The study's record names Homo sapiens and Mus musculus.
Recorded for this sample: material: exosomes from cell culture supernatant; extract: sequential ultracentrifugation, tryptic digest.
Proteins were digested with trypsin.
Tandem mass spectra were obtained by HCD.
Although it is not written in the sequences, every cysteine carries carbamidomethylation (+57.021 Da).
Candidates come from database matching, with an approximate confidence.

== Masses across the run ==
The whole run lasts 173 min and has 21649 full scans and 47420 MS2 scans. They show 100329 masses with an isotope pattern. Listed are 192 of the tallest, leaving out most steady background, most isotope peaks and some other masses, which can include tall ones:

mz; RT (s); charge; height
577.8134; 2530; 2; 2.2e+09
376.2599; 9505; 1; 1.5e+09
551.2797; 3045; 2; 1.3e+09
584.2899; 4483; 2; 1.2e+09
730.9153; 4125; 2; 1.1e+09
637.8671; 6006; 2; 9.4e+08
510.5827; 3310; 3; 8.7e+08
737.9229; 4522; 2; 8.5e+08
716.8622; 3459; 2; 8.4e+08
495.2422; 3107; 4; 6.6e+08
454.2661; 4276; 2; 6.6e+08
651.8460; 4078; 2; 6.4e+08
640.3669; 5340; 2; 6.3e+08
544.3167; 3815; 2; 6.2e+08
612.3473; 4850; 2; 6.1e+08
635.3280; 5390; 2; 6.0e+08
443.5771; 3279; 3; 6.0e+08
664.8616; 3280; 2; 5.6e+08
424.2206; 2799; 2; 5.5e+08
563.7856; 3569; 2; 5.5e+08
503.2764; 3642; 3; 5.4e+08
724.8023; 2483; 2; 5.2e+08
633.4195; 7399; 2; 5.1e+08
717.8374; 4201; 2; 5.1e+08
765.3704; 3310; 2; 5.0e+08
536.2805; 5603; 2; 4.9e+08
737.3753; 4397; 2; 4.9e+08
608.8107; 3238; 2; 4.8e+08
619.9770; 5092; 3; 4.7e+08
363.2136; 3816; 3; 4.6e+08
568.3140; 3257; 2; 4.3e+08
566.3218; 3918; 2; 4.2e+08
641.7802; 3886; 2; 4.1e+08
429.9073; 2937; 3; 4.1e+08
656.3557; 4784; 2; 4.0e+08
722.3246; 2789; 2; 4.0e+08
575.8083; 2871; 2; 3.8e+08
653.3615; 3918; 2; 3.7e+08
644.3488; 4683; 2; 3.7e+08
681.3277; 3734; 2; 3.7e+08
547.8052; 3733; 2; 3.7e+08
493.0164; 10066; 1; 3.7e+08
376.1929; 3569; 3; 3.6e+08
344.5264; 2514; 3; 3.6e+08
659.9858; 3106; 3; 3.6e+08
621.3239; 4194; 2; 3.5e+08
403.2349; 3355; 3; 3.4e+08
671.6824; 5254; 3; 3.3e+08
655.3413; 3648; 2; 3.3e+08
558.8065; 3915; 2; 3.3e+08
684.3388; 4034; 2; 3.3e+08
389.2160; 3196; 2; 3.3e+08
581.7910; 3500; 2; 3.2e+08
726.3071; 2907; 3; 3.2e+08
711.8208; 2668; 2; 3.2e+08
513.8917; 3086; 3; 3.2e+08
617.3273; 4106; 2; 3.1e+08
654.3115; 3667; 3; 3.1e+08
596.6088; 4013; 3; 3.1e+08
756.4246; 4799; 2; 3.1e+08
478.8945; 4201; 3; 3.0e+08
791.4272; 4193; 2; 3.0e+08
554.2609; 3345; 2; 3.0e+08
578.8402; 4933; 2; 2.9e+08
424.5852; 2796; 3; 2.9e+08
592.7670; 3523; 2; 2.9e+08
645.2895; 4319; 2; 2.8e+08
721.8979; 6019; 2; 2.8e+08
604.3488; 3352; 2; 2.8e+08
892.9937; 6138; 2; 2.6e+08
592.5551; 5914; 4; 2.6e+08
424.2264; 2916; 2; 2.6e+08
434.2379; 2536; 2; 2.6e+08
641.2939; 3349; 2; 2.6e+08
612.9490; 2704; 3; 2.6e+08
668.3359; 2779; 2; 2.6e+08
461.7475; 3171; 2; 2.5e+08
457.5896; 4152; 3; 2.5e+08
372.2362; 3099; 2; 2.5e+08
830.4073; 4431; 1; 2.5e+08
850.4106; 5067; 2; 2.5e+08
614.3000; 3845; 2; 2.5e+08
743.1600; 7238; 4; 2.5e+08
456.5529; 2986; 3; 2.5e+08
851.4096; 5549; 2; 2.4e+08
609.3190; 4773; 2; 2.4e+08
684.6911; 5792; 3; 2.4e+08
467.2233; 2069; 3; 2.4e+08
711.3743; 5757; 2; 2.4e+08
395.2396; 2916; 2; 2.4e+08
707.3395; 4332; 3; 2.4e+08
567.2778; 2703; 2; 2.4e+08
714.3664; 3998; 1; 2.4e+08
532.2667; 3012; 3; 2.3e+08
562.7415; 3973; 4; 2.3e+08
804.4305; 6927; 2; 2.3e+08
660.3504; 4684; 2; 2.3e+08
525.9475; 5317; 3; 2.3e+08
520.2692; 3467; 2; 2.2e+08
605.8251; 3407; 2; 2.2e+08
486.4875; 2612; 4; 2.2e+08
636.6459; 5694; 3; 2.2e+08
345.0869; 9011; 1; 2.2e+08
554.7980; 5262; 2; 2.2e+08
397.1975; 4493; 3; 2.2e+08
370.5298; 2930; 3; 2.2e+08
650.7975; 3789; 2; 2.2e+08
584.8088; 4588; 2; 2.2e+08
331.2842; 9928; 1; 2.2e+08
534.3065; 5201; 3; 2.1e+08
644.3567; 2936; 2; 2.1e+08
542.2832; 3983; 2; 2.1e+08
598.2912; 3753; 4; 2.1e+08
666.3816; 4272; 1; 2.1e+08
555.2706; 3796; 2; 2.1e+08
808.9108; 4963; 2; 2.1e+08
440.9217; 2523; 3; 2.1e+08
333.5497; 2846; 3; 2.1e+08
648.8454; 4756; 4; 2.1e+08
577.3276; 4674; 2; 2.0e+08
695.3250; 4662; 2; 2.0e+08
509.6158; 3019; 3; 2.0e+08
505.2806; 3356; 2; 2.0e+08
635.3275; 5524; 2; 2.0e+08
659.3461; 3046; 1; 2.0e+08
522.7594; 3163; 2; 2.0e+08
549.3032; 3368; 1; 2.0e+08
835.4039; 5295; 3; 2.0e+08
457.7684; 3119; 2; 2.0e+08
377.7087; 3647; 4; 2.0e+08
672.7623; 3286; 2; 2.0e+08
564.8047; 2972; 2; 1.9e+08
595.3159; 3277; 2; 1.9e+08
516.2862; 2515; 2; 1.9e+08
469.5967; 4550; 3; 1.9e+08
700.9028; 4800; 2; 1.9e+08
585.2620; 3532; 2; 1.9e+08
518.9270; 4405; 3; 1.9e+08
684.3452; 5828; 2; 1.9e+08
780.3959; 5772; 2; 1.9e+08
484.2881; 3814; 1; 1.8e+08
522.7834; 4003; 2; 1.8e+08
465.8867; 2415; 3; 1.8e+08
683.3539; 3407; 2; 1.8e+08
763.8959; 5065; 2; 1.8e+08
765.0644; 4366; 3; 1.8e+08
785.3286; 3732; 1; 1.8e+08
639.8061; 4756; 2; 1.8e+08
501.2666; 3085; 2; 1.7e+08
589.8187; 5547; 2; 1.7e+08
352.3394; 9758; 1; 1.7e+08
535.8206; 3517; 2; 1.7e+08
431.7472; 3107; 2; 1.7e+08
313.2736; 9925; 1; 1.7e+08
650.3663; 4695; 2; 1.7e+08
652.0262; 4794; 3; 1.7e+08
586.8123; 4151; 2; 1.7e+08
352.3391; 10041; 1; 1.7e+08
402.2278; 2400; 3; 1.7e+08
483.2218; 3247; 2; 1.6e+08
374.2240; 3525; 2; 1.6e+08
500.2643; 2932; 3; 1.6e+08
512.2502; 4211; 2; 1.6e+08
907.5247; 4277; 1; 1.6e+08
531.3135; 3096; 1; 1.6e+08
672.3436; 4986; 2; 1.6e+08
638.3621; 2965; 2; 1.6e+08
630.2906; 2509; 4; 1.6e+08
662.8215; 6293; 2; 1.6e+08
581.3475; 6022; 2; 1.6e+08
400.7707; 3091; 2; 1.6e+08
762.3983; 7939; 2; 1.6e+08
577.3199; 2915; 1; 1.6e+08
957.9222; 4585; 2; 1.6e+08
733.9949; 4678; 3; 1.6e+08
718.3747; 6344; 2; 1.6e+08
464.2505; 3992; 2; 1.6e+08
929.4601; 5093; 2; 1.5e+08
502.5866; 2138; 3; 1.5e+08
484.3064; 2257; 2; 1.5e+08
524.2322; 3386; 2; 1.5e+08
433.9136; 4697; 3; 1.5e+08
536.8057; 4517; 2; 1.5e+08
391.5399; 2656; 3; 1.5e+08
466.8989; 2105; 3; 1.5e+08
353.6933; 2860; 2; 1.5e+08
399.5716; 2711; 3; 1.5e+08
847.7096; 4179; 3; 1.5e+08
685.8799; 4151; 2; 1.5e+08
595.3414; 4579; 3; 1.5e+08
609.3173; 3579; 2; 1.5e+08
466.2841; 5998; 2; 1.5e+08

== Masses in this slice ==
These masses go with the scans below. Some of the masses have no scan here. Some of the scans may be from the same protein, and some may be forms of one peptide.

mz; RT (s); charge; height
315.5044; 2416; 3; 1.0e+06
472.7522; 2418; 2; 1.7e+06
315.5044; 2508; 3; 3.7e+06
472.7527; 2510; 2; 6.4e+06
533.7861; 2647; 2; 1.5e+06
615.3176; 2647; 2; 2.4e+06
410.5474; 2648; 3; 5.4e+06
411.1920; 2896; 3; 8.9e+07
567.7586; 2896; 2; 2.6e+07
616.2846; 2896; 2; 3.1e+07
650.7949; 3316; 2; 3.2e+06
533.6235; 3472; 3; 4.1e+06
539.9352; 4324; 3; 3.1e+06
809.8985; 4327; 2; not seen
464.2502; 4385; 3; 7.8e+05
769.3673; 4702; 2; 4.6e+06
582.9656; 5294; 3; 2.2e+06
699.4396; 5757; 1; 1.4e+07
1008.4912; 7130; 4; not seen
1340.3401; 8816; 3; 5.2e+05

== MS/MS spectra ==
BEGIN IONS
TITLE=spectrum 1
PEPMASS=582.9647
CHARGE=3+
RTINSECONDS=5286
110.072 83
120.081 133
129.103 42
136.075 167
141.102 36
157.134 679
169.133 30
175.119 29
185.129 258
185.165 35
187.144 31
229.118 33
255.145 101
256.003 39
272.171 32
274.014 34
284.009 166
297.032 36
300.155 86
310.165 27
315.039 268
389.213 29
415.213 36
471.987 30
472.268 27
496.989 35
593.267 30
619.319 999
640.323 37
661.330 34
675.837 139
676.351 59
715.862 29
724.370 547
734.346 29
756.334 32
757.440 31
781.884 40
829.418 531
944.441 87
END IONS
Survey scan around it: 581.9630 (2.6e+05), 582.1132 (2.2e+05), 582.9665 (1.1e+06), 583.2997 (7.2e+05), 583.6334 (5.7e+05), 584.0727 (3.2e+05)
Peak labels: nothing assigned
ID: unidentified

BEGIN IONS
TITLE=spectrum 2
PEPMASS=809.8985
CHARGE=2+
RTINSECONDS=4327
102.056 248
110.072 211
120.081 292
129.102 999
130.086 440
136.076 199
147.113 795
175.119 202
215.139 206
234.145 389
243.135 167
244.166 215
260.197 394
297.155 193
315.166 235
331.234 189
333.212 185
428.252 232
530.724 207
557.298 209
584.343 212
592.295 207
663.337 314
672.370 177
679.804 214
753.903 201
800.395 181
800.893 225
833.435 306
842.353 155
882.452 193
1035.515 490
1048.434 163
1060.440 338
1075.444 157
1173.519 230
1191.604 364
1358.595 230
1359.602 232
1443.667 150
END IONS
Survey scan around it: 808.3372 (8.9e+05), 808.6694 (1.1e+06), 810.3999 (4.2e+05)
Peak labels: a(1) 102.056, y(1)-18 129.102, y(1)-17 130.086, y(1) 147.113, y(2) 260.197, y(3) 331.234, y(4)-17 428.252, b(9)^2+ 530.724, b(12)^2+ 679.804, precursor-18^2+ 800.395, precursor-17^2+ 800.893, b(7)-18 842.353, b(9) 1060.440, b(10) 1173.519, b(12) 1358.595, b(12) isotope 1359.602
ID: EEMDRAQAELNALK at M+1
Chance of being right: 0.85
Source protein: Tumor susceptibility gene 101 protein (TSG101, Q99816)

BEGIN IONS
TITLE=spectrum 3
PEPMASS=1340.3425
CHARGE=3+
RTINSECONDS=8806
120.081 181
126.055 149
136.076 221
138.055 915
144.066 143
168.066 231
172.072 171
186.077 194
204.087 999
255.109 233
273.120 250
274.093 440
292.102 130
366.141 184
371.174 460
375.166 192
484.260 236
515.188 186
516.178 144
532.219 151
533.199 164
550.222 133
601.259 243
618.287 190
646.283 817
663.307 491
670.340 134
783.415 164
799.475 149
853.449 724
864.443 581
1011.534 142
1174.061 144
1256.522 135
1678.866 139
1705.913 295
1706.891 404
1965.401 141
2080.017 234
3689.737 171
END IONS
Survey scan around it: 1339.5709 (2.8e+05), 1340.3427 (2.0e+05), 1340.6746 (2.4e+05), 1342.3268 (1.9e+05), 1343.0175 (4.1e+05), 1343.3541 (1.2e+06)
Peak labels: imm. F 120.081, imm. Y 136.076, b(2) 172.072, b(3)-18 255.109, b(3) 273.120, internal-PIC 371.174, internal-PYN 375.166, internal-IPIC 484.260, b(5)-18 532.219, b(5)-17 533.199, b(5) 550.222, b(6)-17 646.283, b(6) 663.307, internal-PICLW 670.340, internal-PICLWL 783.415, y(15)^2+ 853.449, y(8) 864.443, y(15) 1705.913
ID: GNTYNIPICLWLLDTYPYNPPICFVKPTSSMTIK at M+2
Chance of being right: 0.55
Source protein: Tumor susceptibility gene 101 protein (TSG101, Q99816), if the peptide is right

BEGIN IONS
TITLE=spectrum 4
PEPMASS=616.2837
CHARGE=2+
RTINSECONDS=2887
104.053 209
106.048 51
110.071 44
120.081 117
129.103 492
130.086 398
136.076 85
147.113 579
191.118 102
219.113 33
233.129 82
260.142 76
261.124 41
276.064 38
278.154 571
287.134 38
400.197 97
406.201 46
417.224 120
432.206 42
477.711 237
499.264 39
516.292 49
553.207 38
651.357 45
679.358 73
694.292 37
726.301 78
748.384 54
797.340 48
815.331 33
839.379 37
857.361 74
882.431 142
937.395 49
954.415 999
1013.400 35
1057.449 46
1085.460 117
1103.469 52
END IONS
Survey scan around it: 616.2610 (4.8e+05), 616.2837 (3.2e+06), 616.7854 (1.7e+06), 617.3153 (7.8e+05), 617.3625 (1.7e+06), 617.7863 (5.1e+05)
Peak labels: imm. M 104.053, y(1)-18 129.103, y(1)-17 130.086, imm. Y 136.076, y(1) 147.113, a(2) 233.129, y(2)-18 260.142, b(2) 261.124, internal-CD 276.064, y(2) 278.154, b(3)-17 400.197, b(3) 417.224, b(7)^2+ 477.711, b(4)-17 499.264, b(4) 516.292, y(4) 553.207, a(5) 651.357, b(5) 679.358, y(6)-18 797.340, y(6) 815.331, b(6) 839.379, b(7)-17 937.395, b(7) 954.415, b(8) 1085.460
ID: PYRVYCDMK
Chance of being right: 0.99
Source protein: Fibrinogen beta chain (Fgb, Q8K0E8, Mus musculus)

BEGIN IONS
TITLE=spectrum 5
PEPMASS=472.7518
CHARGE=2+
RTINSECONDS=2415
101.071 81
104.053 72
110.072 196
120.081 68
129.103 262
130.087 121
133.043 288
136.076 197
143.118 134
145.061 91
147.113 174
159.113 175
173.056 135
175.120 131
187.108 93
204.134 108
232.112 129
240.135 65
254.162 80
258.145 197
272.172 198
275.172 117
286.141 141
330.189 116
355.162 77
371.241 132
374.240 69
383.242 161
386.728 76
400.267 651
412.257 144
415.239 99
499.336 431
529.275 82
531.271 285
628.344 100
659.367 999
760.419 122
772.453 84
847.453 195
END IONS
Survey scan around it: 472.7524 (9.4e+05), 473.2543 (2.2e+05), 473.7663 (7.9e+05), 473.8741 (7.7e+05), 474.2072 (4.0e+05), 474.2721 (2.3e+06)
Peak labels: y(1)-18 129.103, y(1)-17 130.087, imm. C(cam) 133.043, a(2) 145.061, y(1) 147.113, b(2) 173.056, internal-PR 254.162, a(3) 258.145, b(3) 286.141, y(5)^2+ 330.189, y(3)-17 383.242, y(6)^2+ 386.728, y(3) 400.267, y(7)^2+ 415.239, y(4) 499.336, y(5) 659.367, y(6) 772.453
ID: DGLCVPRK
Chance of being right: 0.99
Source protein: Apolipoprotein M (APOM, O95445)

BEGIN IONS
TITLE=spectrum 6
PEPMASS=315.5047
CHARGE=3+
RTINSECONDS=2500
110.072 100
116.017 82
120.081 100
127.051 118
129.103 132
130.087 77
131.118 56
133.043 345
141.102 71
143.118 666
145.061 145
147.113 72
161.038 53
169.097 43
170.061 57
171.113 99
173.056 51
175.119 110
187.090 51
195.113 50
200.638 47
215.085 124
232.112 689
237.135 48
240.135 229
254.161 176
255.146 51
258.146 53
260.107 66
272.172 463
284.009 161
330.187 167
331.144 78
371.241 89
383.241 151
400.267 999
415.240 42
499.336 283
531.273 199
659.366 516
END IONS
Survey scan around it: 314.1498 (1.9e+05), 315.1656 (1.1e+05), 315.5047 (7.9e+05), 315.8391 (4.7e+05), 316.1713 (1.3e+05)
Same neutral mass as scan 5, in a different charge state. Recurring here: scan 5's b(2), y(1), y(3), y(4), y(5), y(5)^2+ and y(7)^2+.
Peak labels: y(1)-18 129.103, y(1)-17 130.087, imm. C(cam) 133.043, a(2) 145.061, y(1) 147.113, b(2) 173.056, y(3)^2+ 200.638, a(3) 258.146, y(5)^2+ 330.187, internal-GLC 331.144, y(3)-17 383.241, y(3) 400.267, y(7)^2+ 415.240, y(4) 499.336, y(5) 659.366
ID: DGLCVPRK
Chance of being right: 0.99
Source protein: Apolipoprotein M (APOM, O95445)

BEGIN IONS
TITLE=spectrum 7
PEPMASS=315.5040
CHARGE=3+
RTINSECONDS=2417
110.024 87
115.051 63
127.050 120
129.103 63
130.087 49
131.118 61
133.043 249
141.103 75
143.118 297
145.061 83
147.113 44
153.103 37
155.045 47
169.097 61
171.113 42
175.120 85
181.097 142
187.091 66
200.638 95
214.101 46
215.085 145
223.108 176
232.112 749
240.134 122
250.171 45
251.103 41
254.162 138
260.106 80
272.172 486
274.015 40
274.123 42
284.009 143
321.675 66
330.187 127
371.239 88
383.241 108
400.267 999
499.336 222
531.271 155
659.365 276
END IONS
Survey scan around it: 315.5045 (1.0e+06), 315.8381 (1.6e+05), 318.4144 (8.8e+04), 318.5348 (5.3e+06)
Same neutral mass as scan 5, at another charge and at about the same time. Recurring here: that scan's y(1), y(3), y(4), y(5) and y(5)^2+.
Peak labels: y(1)-18 129.103, y(1)-17 130.087, imm. C(cam) 133.043, a(2) 145.061, y(1) 147.113, b(2)-18 155.045, y(3)^2+ 200.638, y(4)^2+ 250.171, y(5)-17^2+ 321.675, y(5)^2+ 330.187, y(3)-17 383.241, y(3) 400.267, y(4) 499.336, y(5) 659.365
ID: DGLCVPRK
Chance of being right: 0.99
Source protein: Apolipoprotein M (APOM, O95445)

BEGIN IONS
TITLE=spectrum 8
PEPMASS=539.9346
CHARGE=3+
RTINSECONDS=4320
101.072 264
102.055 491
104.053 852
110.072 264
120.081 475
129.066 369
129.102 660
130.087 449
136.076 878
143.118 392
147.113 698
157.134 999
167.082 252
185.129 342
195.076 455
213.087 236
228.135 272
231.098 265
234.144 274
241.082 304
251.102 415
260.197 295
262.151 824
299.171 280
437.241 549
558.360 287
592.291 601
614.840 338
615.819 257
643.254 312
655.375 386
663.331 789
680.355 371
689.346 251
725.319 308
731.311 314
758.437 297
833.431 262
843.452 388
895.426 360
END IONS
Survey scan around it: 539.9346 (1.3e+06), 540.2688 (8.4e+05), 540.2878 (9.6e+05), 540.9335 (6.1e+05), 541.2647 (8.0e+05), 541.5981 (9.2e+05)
Peak labels: imm. Q 101.072, a(1) 102.055, imm. M 104.053, y(1)-18 129.102, y(1)-17 130.087, y(1) 147.113, a(2) 231.098, b(2)-18 241.082, y(2) 260.197, internal-LNA 299.171, y(5) 558.360, y(11)^2+ 614.840, b(5)-18 643.254, y(12)^2+ 680.355, y(7) 758.437
ID: EEMDRAQAELNALK
Chance of being right: 0.90
Source protein: Tumor susceptibility gene 101 protein (TSG101, Q99816)

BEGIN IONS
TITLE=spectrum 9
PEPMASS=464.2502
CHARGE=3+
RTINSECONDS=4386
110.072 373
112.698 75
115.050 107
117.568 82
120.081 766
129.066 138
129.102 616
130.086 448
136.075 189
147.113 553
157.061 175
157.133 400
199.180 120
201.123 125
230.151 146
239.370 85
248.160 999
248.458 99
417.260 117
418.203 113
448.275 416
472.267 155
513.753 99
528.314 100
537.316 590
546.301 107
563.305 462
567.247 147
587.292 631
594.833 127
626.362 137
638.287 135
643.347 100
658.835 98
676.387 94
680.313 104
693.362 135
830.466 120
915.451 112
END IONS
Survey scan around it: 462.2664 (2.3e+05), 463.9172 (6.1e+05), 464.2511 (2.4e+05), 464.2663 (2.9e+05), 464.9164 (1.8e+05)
Peak labels: internal-GA 129.066, y(1)-18 129.102, y(1)-17 130.086, y(1) 147.113, internal-SI 201.123, y(2)-18 230.151, y(2) 248.160, y(4) 448.275, y(9)-17^2+ 472.267, y(10)-18^2+ 528.314, y(10)^2+ 537.316, y(5) 563.305, y(11)^2+ 594.833, y(6) 676.387
ID: NSDIRGALDSITK at M+1
Chance of being right: 0.99
Source protein: Laminin subunit beta-1 (LAMB1, P07942)

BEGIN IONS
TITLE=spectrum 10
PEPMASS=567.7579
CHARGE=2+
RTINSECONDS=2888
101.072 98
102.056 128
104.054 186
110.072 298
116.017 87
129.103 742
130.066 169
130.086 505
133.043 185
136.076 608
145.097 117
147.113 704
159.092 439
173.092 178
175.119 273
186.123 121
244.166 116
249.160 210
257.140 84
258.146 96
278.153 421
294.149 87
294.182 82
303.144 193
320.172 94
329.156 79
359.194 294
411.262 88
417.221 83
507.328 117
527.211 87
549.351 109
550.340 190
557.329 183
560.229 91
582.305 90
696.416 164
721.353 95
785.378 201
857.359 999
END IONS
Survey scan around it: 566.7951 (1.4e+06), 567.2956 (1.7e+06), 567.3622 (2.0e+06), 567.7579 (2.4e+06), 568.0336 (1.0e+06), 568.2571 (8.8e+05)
Against scan 4, this peptide measures about 97.05 Da lighter. The two peak together, so the shorter may have broken off the longer in the ion source. The peaks in common include scan 4's y(1) and y(2). Moved by the same mass: that scan's b(3) to 320.172 (b(2) here), b(5) to 582.305 (b(4) here), b(7) to 857.359 (b(6) here).
Peak labels: imm. M 104.054, y(1)-18 129.103, y(1)-17 130.086, imm. C(cam) 133.043, imm. Y 136.076, y(1) 147.113, y(2) 278.153, b(2)-17 303.144, b(2) 320.172, b(4) 582.305, b(6) 857.359
ID: YRVYCDMK
Chance of being right: 0.98
Source protein: Fibrinogen beta chain (Fgb, Q8K0E8, Mus musculus)

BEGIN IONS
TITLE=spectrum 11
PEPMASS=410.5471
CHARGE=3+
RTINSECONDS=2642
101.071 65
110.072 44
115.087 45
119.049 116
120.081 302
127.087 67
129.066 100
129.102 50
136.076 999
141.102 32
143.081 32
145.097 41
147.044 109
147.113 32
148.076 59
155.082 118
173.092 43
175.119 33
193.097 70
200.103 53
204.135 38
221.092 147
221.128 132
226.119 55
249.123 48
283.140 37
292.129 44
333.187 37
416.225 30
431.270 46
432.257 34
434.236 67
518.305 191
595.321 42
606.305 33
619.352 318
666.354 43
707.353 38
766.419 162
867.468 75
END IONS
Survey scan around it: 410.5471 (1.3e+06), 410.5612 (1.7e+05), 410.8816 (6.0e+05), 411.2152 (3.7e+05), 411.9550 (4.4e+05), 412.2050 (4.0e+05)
Peak labels: imm. Q 101.071, internal-AA-28 115.087, imm. F 120.081, internal-GA 129.066, y(1)-18 129.102, imm. Y 136.076, internal-AA 143.081, y(1) 147.113, y(3)-17^2+ 173.092, a(2) 193.097, internal-GAA 200.103, b(2) 221.092, internal-TF-28 221.128, internal-TF 249.123, b(3) 292.129, y(7)^2+ 434.236, y(4) 518.305, y(5) 619.352, y(6) 766.419, y(7) 867.468
ID: YGAATFTRSQK
Chance of being right: 0.98
Source protein: Pregnancy zone protein (Pzp, Q61838, Mus musculus)

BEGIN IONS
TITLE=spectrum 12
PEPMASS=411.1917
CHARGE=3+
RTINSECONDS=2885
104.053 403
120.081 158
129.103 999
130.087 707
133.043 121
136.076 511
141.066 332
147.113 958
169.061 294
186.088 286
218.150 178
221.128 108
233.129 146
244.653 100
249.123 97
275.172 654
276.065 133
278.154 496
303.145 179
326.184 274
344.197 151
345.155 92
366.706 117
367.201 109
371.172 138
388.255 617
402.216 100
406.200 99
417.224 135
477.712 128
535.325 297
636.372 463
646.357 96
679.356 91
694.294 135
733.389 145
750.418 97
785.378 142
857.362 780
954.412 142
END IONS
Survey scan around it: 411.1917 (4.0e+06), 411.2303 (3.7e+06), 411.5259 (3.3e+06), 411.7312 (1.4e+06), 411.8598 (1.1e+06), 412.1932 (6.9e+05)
Same neutral mass as scan 4, in a different charge state and at about the same time. The peaks in common include scan 4's b(3), b(5), b(7), b(7)^2+, y(1) and y(2).
Peak labels: imm. M 104.053, y(1)-18 129.103, y(1)-17 130.087, imm. C(cam) 133.043, imm. Y 136.076, y(1) 147.113, a(2) 233.129, y(2) 278.154, b(3) 417.224, b(7)^2+ 477.712, b(5) 679.356, b(7) 954.412
ID: PYRVYCDMK
Chance of being right: 0.99
Source protein: Fibrinogen beta chain (Fgb, Q8K0E8, Mus musculus)

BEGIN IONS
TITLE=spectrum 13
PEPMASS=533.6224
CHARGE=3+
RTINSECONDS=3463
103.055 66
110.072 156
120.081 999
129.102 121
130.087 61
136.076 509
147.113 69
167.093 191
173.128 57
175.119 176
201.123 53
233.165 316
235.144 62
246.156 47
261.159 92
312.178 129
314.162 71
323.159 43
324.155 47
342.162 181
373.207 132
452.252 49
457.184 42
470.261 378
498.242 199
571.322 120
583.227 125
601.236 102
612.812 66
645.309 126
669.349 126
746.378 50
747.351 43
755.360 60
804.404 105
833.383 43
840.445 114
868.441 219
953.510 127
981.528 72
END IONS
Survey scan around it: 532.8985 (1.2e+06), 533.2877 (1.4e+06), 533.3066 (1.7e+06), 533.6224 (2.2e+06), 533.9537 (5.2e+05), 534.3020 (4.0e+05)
Peak labels: imm. H 110.072, imm. F 120.081, y(1)-18 129.102, y(1)-17 130.087, imm. Y 136.076, y(1) 147.113, a(2) 233.165, b(2) 261.159, internal-PPE 324.155, y(3) 373.207, y(4)-18 452.252, y(4) 470.261, y(10)^2+ 612.812, y(11)^2+ 669.349
ID: FLLYNRSPHPPEK at M+1
Chance of being right: 0.90
Source protein: Apolipoprotein M (APOM, O95445)

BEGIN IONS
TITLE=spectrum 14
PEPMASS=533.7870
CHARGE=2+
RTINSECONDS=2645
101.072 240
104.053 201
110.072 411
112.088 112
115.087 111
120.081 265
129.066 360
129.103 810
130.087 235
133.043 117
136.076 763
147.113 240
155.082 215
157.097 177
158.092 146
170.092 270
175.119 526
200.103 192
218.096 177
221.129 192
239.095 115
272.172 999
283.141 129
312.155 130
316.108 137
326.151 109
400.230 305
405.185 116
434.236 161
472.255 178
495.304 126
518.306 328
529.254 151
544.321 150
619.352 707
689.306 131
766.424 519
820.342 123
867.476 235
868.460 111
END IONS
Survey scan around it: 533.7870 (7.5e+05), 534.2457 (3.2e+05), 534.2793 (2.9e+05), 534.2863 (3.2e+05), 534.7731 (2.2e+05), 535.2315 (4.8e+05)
Compared with scan 11, the neutral mass is about 163.06 Da lighter. The two peak together, so the shorter may have broken off the longer in the ion source. The peaks in common include that scan's y(1), y(4), y(5), y(6), y(7) and y(7)^2+. Moved by the same mass: scan 11's b(3) to 129.066 (b(2) here).
Peak labels: a(2) 101.072, imm. R-17 112.088, imm. F 120.081, b(2) 129.066, y(1)-18 129.103, y(1)-17 130.087, y(1) 147.113, b(3) 200.103, b(4)-18 283.141, y(7)^2+ 434.236, y(4) 518.306, y(5) 619.352, y(6) 766.424, y(7) 867.476
ID: GAATFTRSQK
Chance of being right: 0.99
Source protein: Pregnancy zone protein (Pzp, Q61838, Mus musculus)

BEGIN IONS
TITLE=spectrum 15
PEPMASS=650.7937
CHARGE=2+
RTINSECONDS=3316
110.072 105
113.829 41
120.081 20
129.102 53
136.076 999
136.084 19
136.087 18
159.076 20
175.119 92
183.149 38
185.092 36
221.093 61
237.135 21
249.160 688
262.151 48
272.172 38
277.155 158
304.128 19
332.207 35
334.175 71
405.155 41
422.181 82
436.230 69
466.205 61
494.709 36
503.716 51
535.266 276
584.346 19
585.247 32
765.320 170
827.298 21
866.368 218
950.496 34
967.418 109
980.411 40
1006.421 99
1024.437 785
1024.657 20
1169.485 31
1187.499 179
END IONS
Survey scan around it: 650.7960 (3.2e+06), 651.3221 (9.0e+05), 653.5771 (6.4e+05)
Peak labels: imm. Y 136.076, internal-GT 159.076, y(1) 175.119, internal-YG 221.093, a(2) 249.160, y(2) 262.151, b(2) 277.155, b(3) 334.175, y(3)-17 405.155, y(3) 422.181, y(9)-18^2+ 503.716, y(4) 535.266, y(10)-18^2+ 585.247, y(6) 765.320, y(7) 866.368, y(8) 967.418, y(9)-18 1006.421, y(9) 1024.437, y(10)-18 1169.485, y(10) 1187.499
ID: IYGTTDN(+0.98)LCSR
Chance of being right: 0.98
Source protein: Macrophage mannose receptor 1 (MRC1, P22897)

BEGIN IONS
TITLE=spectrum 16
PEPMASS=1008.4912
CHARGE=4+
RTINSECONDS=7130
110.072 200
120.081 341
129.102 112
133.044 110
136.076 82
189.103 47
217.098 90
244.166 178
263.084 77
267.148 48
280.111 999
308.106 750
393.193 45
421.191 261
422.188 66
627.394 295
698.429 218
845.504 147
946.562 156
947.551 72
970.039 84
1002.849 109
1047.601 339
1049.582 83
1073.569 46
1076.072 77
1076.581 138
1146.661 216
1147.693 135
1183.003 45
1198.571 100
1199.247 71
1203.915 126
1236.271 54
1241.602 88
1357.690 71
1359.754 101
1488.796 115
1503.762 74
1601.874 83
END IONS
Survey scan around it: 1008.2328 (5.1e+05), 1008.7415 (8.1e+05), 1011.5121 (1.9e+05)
Peak labels: imm. H 110.072, imm. F 120.081, y(1)-18 129.102, a(1) 133.044, imm. Y 136.076, a(2) 280.111, b(2) 308.106, a(3) 393.193, b(3) 421.191, y(5) 627.394, y(6) 698.429, y(7) 845.504, y(8) 946.562, y(17)^2+ 970.039, y(9) 1047.601, y(19)^2+ 1076.072, y(19)^2+ isotope 1076.581, y(10) 1146.661, y(31)^3+ 1203.915, y(32)^3+ 1241.602, y(12) 1359.754, y(13) 1488.796, y(14) 1601.874
ID: CFICNSQDPYHETLNPDSHLIENVVTTFAPNRLK at M+1
Chance of being right: 0.70
Close rivals: CFICNSQDPYHETLN(+0.98)PDSHLIENVVTTFAPNRLK (0.15)
Source protein: Laminin subunit beta-1 (LAMB1, P07942)

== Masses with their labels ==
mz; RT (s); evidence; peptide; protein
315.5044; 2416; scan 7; DGLCVPRK; APOM
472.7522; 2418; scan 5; DGLCVPRK; APOM
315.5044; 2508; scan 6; DGLCVPRK; APOM
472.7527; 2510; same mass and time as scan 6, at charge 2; DGLCVPRK; APOM
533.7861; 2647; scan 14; GAATFTRSQK; Pzp
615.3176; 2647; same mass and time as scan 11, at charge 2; YGAATFTRSQK; Pzp
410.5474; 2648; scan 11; YGAATFTRSQK; Pzp
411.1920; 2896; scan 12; PYRVYCDMK; Fgb
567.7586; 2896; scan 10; YRVYCDMK; Fgb
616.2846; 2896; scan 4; PYRVYCDMK; Fgb
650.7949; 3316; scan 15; IYGTTDN(+0.98)LCSR; MRC1
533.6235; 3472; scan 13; FLLYNRSPHPPEK at M+1; APOM
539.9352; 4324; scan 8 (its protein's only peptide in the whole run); EEMDRAQAELNALK; TSG101 (rests on one peptide)
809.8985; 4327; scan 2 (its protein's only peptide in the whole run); EEMDRAQAELNALK at M+1; TSG101 (rests on one peptide)
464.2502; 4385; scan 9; NSDIRGALDSITK at M+1; LAMB1
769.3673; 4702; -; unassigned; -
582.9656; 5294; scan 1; unassigned; -
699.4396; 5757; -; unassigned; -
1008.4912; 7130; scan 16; CFICNSQDPYHETLNPDSHLIENVVTTFAPNRLK at M+1 (uncertain); LAMB1
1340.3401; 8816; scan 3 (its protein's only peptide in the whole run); GNTYNIPICLWLLDTYPYNPPICFVKPTSSMTIK at M+2 (uncertain); TSG101, if the peptide is right (rests on one peptide)

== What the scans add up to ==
- Scans 4, 10 and 12: 2 peptides of Fibrinogen beta chain (Fgb, Q8K0E8, Mus musculus). These scans cover residues 255-263 of its 481 residues.
- Scans 5, 6, 7 and 13: 2 peptides of Apolipoprotein M (APOM, O95445). These scans cover residues 92-99 and 144-156 of its 188 residues.
- Scans 9 and 16: 2 peptides of Laminin subunit beta-1 (LAMB1, P07942). These scans cover residues 76-109 and 1311-1323 of its 1786 residues.
- Scans 11 and 14: 2 peptides of Pregnancy zone protein (Pzp, Q61838, Mus musculus). These scans cover residues 1282-1292 of its 1495 residues.